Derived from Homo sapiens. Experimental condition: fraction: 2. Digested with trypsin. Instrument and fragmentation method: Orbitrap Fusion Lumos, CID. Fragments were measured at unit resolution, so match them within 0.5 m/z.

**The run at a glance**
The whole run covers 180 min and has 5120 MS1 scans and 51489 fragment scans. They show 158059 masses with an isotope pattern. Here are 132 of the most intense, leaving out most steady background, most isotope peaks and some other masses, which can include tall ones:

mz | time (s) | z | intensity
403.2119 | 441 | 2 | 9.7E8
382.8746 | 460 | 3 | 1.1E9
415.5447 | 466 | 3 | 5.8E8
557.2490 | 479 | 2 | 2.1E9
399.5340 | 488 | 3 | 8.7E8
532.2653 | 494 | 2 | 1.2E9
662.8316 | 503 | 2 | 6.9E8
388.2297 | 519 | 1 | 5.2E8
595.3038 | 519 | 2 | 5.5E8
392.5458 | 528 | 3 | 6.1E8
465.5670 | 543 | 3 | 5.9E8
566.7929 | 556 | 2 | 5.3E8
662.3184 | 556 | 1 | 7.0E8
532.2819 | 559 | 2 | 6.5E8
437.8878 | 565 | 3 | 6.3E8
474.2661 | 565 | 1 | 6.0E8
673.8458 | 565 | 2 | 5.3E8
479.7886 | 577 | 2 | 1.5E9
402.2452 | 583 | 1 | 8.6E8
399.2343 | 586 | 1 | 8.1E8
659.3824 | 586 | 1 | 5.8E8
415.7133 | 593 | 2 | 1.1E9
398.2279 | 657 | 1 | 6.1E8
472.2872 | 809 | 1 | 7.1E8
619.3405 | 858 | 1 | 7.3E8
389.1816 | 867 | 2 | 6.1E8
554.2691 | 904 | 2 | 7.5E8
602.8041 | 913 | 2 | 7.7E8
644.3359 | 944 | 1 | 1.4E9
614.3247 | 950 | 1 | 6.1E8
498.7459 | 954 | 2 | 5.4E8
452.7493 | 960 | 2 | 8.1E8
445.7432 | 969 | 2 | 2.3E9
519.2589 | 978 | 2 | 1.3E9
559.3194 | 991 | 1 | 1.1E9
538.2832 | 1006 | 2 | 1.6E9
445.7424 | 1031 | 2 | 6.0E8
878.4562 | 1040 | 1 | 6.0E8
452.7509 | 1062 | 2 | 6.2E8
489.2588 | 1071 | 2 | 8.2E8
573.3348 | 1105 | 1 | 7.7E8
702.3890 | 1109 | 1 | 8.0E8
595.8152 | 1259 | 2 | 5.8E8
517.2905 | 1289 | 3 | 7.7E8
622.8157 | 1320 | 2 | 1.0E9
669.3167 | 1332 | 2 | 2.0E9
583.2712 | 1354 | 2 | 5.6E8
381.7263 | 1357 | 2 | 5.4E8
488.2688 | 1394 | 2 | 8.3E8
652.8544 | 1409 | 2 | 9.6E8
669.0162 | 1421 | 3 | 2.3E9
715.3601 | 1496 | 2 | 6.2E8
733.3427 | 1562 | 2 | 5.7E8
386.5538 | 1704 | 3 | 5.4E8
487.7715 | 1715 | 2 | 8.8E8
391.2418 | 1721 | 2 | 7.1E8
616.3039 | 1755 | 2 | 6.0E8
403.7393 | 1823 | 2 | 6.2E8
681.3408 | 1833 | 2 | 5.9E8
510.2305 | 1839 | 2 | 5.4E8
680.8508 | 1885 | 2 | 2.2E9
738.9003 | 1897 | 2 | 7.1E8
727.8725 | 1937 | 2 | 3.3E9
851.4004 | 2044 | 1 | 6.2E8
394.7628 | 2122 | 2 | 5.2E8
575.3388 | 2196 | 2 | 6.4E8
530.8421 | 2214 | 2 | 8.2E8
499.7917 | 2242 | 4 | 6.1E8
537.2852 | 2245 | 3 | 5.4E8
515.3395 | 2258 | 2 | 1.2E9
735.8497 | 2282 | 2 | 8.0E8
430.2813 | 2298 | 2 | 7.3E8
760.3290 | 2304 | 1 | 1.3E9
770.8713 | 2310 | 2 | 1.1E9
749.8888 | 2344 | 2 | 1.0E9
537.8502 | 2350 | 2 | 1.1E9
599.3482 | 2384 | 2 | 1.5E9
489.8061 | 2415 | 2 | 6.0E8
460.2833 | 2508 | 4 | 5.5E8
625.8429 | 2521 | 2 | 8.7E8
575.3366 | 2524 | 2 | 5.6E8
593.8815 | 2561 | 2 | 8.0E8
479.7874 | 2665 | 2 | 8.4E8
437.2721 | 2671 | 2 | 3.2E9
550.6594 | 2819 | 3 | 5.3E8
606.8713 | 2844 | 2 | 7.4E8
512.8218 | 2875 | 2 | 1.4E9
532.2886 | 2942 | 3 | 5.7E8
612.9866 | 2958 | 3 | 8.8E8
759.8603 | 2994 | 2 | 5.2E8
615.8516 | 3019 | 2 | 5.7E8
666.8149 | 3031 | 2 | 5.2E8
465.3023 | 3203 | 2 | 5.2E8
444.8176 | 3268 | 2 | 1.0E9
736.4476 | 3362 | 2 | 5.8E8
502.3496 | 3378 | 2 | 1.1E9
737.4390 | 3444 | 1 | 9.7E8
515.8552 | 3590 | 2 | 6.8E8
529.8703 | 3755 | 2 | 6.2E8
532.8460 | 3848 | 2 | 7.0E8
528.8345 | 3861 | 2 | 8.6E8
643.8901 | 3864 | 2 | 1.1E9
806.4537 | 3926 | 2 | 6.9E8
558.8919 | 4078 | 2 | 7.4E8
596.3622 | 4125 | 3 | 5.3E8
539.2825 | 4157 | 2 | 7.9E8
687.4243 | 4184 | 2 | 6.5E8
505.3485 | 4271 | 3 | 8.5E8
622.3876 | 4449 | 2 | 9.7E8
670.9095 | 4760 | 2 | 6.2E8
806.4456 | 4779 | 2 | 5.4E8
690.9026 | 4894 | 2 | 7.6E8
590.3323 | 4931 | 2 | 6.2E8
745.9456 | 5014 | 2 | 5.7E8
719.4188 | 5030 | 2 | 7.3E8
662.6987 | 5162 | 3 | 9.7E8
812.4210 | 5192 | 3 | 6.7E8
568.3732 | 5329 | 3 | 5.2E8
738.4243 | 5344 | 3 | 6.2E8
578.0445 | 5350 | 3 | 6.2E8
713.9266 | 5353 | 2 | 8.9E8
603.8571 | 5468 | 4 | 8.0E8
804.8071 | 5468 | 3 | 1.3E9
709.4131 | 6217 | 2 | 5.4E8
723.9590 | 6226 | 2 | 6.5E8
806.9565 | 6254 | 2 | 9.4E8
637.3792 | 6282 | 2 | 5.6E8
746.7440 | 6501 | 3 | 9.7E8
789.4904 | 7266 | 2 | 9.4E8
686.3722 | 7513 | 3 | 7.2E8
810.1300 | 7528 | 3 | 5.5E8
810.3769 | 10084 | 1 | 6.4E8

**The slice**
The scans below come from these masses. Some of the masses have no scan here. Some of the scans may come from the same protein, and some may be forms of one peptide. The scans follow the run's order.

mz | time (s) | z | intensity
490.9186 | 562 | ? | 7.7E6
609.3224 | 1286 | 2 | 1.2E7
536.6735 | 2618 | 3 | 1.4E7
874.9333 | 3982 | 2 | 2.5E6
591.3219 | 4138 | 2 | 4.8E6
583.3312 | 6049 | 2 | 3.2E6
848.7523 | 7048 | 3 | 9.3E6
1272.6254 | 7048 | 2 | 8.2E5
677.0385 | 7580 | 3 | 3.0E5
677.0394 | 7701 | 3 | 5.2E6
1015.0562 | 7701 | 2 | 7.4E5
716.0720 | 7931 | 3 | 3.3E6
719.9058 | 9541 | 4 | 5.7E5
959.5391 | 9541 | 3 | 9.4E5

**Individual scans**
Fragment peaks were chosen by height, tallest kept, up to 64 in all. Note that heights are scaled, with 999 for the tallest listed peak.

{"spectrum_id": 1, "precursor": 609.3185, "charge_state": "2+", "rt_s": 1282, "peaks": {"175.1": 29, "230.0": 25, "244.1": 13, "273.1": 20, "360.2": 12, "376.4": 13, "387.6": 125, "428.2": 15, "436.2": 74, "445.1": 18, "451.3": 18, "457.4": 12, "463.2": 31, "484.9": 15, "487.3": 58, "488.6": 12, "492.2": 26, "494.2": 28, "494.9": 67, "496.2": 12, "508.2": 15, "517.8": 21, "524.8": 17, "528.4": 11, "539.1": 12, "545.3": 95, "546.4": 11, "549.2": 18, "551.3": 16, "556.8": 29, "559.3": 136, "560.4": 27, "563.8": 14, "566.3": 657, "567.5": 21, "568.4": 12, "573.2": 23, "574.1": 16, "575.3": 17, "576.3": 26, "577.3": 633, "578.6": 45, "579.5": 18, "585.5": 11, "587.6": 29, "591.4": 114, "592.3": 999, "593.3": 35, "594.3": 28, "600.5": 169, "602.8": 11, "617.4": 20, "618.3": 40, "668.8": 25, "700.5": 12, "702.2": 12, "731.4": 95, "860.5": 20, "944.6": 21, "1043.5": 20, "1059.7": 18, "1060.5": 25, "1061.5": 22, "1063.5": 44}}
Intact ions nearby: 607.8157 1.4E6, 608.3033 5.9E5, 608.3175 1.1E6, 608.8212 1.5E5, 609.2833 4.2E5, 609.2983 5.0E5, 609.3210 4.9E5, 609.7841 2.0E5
Candidate: (tmt)-QEEDVNVR
Est. probability: 90%
From: Nibrin (NBN, O60934)
Peak identities: 175.1 (y1); 600.5 (precursor-H2O²⁺); 731.4 (y6 or b4)

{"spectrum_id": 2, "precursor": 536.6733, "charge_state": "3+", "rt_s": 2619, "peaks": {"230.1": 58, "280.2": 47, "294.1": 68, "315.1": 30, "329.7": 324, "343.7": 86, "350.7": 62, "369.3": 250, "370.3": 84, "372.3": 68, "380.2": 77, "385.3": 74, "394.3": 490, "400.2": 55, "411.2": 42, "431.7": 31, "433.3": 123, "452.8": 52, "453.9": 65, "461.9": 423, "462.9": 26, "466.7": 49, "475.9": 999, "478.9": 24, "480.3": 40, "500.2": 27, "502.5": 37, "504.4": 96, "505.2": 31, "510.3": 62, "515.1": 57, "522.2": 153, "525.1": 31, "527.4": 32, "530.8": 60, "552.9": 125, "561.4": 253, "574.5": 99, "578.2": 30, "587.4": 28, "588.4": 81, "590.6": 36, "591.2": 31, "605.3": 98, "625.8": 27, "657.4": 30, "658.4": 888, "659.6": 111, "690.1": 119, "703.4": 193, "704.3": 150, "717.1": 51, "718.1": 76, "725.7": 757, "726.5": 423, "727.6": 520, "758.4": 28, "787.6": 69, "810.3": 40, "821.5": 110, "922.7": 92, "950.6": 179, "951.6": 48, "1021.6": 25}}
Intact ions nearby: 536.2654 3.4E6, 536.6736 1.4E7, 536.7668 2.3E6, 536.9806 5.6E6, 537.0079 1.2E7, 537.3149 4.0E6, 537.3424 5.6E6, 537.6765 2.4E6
Candidate: (tmt)-K(tmt)VTYPGAGK(tmt)
Est. probability: 99%
From: Nibrin (NBN, O60934)
Peak identities: 329.7 (y5²⁺); 343.7 (b2²⁺); 394.3 (b3²⁺); 411.2 (y6²⁺); 433.3 (y2); 461.9 (y7²⁺); 475.9 (b4²⁺); 504.4 (y3); 505.2 (y3 iso1); 552.9 (b6²⁺); 561.4 (y4); 587.4 (b1); 588.4 (b7²⁺); 658.4 (y5); 659.6 (y5 iso1); 787.6 (b3); 821.5 (y6); 922.7 (y7 or a4); 950.6 (b4); 951.6 (b4 iso1); 1021.6 (y8)

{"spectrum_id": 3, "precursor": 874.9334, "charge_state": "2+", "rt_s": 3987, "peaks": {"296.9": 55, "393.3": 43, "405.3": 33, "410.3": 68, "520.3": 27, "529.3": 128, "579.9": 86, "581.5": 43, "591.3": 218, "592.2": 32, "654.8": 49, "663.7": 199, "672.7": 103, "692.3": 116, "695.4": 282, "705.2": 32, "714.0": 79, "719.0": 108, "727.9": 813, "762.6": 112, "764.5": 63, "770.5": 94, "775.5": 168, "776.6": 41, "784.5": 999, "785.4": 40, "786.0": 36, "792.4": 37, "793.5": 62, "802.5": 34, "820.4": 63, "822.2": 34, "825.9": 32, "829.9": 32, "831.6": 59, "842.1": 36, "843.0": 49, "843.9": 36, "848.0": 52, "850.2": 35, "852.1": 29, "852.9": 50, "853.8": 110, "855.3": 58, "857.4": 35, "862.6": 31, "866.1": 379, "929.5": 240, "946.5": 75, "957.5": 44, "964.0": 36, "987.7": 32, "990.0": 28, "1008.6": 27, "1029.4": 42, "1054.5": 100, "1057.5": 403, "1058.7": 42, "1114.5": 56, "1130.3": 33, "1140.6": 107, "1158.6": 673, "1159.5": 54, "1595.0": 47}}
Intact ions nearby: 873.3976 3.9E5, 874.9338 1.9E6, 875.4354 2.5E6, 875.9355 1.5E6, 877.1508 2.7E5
Candidate: (tmt)-YGMNPHQTPAQLY
Est. probability: 99%
From: Bifunctional purine biosynthesis protein ATIC (ATIC, P31939)
Peak identities: 393.3 (b1); 405.3 (y3-H2O); 529.3 (b7²⁺); 579.9 (b8²⁺); 581.5 (b3); 591.3 (y5); 592.2 (y5 iso1); 692.3 (y6); 695.4 (b4); 719.0 (b11-H2O²⁺); 727.9 (b11²⁺); 764.5 (a5); 775.5 (b12-H2O²⁺ or b5-NH3); 784.5 (b12²⁺); 792.4 (b5); 802.5 (y7-H2O); 820.4 (y7); 866.1 (precursor-H2O²⁺); 929.5 (b6); 957.5 (y8); 1054.5 (y9); 1057.5 (b7); 1058.7 (b7 iso1); 1140.6 (b8-H2O); 1158.6 (b8); 1159.5 (b8 iso1)

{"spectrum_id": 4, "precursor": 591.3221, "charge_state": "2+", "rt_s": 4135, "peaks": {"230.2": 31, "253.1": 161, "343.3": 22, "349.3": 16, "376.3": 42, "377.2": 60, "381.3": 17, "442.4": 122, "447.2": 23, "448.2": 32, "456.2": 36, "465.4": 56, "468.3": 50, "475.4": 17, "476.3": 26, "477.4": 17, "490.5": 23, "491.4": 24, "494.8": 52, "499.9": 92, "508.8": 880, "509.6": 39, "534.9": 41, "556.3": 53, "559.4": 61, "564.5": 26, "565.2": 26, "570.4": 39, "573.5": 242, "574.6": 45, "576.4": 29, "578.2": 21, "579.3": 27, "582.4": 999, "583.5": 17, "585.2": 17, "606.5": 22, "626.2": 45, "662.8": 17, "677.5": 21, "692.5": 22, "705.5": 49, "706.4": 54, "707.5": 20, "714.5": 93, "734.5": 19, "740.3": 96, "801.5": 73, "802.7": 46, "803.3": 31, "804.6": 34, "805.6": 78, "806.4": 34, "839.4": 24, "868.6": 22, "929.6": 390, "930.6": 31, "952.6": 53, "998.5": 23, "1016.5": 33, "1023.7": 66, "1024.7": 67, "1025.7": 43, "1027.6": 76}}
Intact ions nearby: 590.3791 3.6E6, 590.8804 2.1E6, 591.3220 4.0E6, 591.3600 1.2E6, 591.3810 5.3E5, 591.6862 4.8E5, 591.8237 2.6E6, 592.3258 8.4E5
Candidate: (tmt)-LVNGTSQSF
Est. probability: 99%
From: Focal adhesion kinase 1 (PTK2, Q05397)
Peak identities: 253.1 (y2); 343.3 (b1); 381.3 (y3); 442.4 (b2); 468.3 (y4); 556.3 (b3); 582.4 (precursor-H2O²⁺); 626.2 (y6); 714.5 (b5); 740.3 (y7); 801.5 (b6); 839.4 (y8); 929.6 (b7); 930.6 (b7 iso1); 998.5 (b8-H2O); 1016.5 (b8)

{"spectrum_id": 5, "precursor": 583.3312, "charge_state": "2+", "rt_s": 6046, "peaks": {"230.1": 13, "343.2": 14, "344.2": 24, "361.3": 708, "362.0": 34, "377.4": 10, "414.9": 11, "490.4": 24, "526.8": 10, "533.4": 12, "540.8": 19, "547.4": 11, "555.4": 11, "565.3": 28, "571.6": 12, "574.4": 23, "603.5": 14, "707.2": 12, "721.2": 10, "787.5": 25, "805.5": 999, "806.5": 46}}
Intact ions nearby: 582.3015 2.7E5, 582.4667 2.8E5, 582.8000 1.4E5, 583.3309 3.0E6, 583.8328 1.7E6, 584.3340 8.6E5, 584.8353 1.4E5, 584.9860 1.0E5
Candidate: (tmt)-FIISDWR
Est. probability: 90%
From: Protein FAM83A (FAM83A, Q86UY5)
Peak identities: 344.2 (y2-NH3); 361.3 (y2); 490.4 (b2); 574.4 (precursor-H2O²⁺); 787.5 (b5-H2O); 805.5 (b5); 806.5 (b5 iso1)

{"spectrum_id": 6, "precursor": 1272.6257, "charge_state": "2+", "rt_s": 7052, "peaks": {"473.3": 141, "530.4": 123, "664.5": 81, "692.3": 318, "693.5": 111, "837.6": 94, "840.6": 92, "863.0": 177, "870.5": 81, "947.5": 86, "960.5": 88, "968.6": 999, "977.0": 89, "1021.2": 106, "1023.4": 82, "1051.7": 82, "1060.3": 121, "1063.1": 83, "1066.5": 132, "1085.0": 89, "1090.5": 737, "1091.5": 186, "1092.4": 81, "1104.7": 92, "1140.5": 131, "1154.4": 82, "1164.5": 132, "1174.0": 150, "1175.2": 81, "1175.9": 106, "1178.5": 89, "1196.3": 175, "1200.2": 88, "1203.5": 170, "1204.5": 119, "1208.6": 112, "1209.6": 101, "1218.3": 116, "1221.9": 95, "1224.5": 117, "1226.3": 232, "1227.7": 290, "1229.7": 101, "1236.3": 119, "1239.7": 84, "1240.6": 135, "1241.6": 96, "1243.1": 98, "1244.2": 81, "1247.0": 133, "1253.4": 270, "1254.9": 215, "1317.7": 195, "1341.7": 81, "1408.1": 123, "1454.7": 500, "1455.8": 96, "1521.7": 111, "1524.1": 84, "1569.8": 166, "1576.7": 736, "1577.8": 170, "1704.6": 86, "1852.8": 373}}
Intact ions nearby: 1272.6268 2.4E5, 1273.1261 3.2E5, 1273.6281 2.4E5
Candidate: (tmt)-EFGEPWDLNSGDGAFYGPK(tmt)
Est. probability: 99%
From: Threonine--tRNA ligase, mitochondrial (TARS2, Q9BW92)
Peak identities: 473.3 (y2); 530.4 (y3); 692.3 (b4); 840.6 (y5); 947.5 (a6); 968.6 (y7); 1090.5 (b7); 1091.5 (b7 iso1); 1140.5 (y9); 1203.5 (b8); 1204.5 (b8 iso1); 1227.7 (y10); 1317.7 (b9); 1341.7 (y11); 1454.7 (y12); 1455.8 (y12 iso1); 1569.8 (y13); 1576.7 (b12); 1577.8 (b12 iso1); 1852.8 (y15)

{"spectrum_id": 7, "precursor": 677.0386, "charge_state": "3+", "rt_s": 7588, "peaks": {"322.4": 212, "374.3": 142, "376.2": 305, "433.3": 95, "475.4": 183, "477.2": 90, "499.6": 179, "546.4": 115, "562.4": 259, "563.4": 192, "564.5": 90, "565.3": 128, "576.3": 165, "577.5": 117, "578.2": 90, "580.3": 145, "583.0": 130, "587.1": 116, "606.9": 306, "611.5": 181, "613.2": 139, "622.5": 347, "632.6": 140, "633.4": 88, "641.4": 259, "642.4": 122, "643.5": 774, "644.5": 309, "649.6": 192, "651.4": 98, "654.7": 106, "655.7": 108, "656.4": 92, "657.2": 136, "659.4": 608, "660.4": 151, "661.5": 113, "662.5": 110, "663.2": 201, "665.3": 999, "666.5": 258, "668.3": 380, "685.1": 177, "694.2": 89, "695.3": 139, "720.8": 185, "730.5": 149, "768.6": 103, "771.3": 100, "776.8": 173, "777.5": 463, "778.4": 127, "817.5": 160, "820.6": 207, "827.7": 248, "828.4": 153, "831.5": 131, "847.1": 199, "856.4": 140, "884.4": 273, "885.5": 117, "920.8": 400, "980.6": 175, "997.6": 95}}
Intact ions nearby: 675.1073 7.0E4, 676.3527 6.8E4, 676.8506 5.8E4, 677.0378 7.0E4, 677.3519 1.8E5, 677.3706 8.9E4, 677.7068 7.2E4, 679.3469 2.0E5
Candidate: (tmt)-C(triox)IYNLLQSSSPAVK(tmt)
Est. probability: 85%
Alternative assignments: something unlisted, probability 15%
From: Coatomer subunit beta (COPB1, P53618)
Peak identities: 376.2 (y1); 475.4 (y2); 546.4 (y3); 606.9 (b8²⁺); 643.5 (y4); 644.5 (y4 iso1); 657.2 (b3); 694.2 (b10²⁺); 730.5 (y5); 768.6 (y12²⁺); 771.3 (b4); 817.5 (y6); 827.7 (b13²⁺); 884.4 (b5); 885.5 (b5 iso1); 980.6 (b6-NH3); 997.6 (b6)

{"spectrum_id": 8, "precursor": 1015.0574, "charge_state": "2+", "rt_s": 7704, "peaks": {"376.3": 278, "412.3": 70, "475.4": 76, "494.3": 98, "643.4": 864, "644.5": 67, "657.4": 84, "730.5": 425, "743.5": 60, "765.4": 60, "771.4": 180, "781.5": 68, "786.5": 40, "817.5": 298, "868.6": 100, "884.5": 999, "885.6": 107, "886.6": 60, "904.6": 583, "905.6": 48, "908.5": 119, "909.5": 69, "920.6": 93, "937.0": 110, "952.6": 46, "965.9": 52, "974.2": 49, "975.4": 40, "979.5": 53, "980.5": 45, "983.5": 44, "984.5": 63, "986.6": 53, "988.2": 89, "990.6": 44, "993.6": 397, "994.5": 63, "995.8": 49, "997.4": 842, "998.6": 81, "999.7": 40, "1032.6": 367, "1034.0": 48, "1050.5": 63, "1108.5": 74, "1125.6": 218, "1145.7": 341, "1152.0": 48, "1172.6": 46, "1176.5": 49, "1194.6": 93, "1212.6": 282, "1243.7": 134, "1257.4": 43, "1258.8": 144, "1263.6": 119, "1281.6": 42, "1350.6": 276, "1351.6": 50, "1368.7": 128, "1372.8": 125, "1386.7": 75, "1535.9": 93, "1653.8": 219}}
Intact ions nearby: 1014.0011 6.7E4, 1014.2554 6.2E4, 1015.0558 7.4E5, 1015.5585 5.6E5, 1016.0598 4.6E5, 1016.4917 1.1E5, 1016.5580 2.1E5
The same neutral mass as scan 7, in a different charge state, but 2 min later. The peaks in common include scan 7's b4, b5, b6, y1, y2, y4, y5 and y6.
Candidate: (tmt)-C(triox)IYNLLQSSSPAVK(tmt)
Est. probability: 90%
From: Coatomer subunit beta (COPB1, P53618)
Peak identities: 376.3 (y1); 475.4 (y2); 494.3 (b2); 643.4 (y4); 644.5 (y4 iso1); 657.4 (b3); 730.5 (y5); 743.5 (a4); 771.4 (b4); 817.5 (y6); 884.5 (b5); 885.6 (b5 iso1); 904.6 (y7); 905.6 (y7 iso1); 979.5 (b6-H2O); 997.4 (b6); 998.6 (b6 iso1); 1032.6 (y8); 1108.5 (b7-NH3); 1125.6 (b7); 1145.7 (y9); 1194.6 (b8-H2O); 1212.6 (b8); 1258.8 (y10); 1281.6 (b9-H2O); 1368.7 (b10-H2O); 1372.8 (y11); 1386.7 (b10); 1535.9 (y12); 1653.8 (b13)

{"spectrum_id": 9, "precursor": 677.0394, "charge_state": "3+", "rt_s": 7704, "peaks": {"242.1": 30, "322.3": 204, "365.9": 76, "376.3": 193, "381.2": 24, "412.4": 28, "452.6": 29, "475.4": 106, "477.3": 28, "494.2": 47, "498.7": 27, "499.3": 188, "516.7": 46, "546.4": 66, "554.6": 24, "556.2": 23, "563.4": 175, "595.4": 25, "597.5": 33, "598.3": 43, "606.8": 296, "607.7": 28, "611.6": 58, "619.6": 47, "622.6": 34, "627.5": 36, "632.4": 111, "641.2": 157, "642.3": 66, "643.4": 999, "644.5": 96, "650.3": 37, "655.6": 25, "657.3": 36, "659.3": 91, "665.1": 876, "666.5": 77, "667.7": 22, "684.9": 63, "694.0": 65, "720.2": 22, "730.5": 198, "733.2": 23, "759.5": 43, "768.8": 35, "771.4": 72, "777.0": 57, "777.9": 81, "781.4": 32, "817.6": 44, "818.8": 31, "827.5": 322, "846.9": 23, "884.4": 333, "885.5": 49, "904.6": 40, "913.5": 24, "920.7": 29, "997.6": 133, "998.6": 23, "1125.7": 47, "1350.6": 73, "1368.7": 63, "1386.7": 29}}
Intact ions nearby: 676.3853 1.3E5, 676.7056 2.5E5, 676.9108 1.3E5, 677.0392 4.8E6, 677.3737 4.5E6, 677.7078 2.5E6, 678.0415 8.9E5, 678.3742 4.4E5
The same precursor as scan 7, but 2 min later. Recurring here: scan 7's b10²⁺, b13²⁺, y1, y2, y3, y4, y5 and y6.
Candidate: (tmt)-C(triox)IYNLLQSSSPAVK(tmt)
Est. probability: 90%
From: Coatomer subunit beta (COPB1, P53618)
Peak identities: 322.3 (y4²⁺); 365.9 (y5²⁺); 376.3 (y1); 381.2 (b1); 475.4 (y2); 494.2 (b2); 499.3 (b6²⁺); 516.7 (y8²⁺); 546.4 (y3); 563.4 (b7²⁺); 606.8 (b8²⁺); 641.2 (b9-H2O²⁺); 643.4 (y4); 644.5 (y4 iso1); 650.3 (b9²⁺); 657.3 (b3); 684.9 (b10-H2O²⁺); 694.0 (b10²⁺); 730.5 (y5); 759.5 (y12-H2O²⁺); 771.4 (b4); 777.9 (b12²⁺); 817.6 (y6); 827.5 (b13²⁺); 884.4 (b5); 885.5 (b5 iso1); 904.6 (y7); 997.6 (b6); 998.6 (b6 iso1); 1125.7 (b7); 1368.7 (b10-H2O); 1386.7 (b10)

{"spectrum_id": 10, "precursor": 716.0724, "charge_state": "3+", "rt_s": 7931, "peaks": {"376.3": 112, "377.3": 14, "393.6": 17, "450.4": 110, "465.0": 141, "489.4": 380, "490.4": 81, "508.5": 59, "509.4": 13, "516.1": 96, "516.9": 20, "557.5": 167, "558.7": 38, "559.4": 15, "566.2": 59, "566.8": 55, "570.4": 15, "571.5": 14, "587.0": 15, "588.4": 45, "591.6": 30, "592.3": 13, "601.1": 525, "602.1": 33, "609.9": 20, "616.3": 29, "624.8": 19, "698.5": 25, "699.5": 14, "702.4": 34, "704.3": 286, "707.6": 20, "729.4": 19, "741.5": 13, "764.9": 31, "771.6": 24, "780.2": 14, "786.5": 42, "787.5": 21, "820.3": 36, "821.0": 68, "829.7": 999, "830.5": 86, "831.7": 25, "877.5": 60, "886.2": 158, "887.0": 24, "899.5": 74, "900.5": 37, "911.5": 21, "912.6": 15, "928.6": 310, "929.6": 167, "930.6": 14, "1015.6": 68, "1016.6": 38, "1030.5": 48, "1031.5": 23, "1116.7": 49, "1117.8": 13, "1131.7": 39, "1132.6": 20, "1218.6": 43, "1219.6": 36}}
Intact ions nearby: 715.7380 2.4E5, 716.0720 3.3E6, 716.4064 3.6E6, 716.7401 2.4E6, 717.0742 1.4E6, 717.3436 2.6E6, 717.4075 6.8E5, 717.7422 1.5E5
Candidate: (tmt)-APSMLGLMTSPENVLK(tmt)
Est. probability: 99%
From: Oncostatin-M-specific receptor subunit beta (OSMR, Q99650)
Peak identities: 376.3 (y1); 377.3 (y1 iso1); 450.4 (b7²⁺); 465.0 (y6²⁺); 489.4 (y2); 490.4 (y2 iso1); 508.5 (y7²⁺); 516.1 (b8²⁺); 557.5 (b9-H2O²⁺); 566.2 (b9²⁺); 588.4 (y3); 601.1 (b10-H2O²⁺); 609.9 (b10²⁺); 616.3 (b4); 702.4 (y4); 786.5 (b6); 787.5 (b6 iso1); 829.7 (b14²⁺); 886.2 (b15²⁺); 899.5 (b7); 900.5 (b7 iso1); 911.5 (y6-NH3); 912.6 (y6-NH3 iso1); 928.6 (y6); 929.6 (y6 iso1); 1015.6 (y7); 1016.6 (y7 iso1); 1030.5 (b8); 1031.5 (b8 iso1); 1116.7 (y8); 1117.8 (y8 iso1); 1131.7 (b9); 1132.6 (b9 iso1); 1218.6 (b10); 1219.6 (b10 iso1)

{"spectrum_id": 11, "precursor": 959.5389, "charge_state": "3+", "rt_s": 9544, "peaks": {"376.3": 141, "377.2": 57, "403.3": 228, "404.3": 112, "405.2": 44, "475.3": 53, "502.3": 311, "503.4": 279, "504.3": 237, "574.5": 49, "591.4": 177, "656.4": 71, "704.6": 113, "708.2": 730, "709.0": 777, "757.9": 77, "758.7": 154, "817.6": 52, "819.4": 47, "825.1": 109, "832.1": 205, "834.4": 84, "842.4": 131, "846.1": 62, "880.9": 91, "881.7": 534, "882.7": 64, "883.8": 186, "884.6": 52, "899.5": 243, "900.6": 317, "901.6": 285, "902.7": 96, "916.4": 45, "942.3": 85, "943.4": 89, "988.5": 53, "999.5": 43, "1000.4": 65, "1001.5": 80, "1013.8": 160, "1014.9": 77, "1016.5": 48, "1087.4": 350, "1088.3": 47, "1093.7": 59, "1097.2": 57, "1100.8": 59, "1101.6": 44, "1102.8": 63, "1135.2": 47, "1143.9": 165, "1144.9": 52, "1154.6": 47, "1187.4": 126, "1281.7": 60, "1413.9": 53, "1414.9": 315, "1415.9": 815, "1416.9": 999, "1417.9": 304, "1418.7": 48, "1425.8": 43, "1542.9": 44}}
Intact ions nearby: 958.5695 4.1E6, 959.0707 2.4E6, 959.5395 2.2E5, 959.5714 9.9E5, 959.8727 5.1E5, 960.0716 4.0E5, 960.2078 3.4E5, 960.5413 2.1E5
Candidate: (tmt)-AELLGETPIQGSATSVLEFLSQK(tmt)
Est. probability: 90%
From: G patch domain-containing protein 1 (GPATCH1, Q9BRR8)
Peak identities: 376.3 (y1); 574.5 (y3-NH3); 591.4 (y3); 656.4 (b4); 704.6 (y4 or b12-H2O²⁺); 842.4 (b6); 883.8 (b16-H2O²⁺); 943.4 (b7); 1013.8 (b18²⁺); 1087.4 (b19²⁺); 1093.7 (y7); 1143.9 (b20²⁺); 1187.4 (b21²⁺); 1281.7 (b10); 1425.8 (b12)

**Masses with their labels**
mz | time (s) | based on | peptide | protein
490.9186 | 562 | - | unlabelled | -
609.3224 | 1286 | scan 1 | (tmt)-QEEDVNVR | NBN
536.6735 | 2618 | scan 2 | (tmt)-K(tmt)VTYPGAGK(tmt) | NBN
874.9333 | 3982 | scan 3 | (tmt)-YGMNPHQTPAQLY | ATIC
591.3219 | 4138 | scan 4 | (tmt)-LVNGTSQSF | PTK2
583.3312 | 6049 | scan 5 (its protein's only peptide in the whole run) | (tmt)-FIISDWR | FAM83A (rests on one peptide)
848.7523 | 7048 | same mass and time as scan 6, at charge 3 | (tmt)-EFGEPWDLNSGDGAFYGPK(tmt) | TARS2
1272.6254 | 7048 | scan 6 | (tmt)-EFGEPWDLNSGDGAFYGPK(tmt) | TARS2
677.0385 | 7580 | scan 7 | (tmt)-C(triox)IYNLLQSSSPAVK(tmt) | COPB1
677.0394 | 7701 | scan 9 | (tmt)-C(triox)IYNLLQSSSPAVK(tmt) | COPB1
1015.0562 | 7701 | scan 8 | (tmt)-C(triox)IYNLLQSSSPAVK(tmt) | COPB1
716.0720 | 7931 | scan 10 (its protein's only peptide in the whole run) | (tmt)-APSMLGLMTSPENVLK(tmt) | OSMR (rests on one peptide)
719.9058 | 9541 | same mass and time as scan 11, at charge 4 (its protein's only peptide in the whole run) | (tmt)-AELLGETPIQGSATSVLEFLSQK(tmt) | GPATCH1 (rests on one peptide)
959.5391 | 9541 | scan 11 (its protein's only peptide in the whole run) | (tmt)-AELLGETPIQGSATSVLEFLSQK(tmt) | GPATCH1 (rests on one peptide)

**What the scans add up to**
- Scans 1 and 2: 2 peptides of Nibrin (NBN, O60934). These scans cover residues 583-590 and 690-698 of its 754 residues.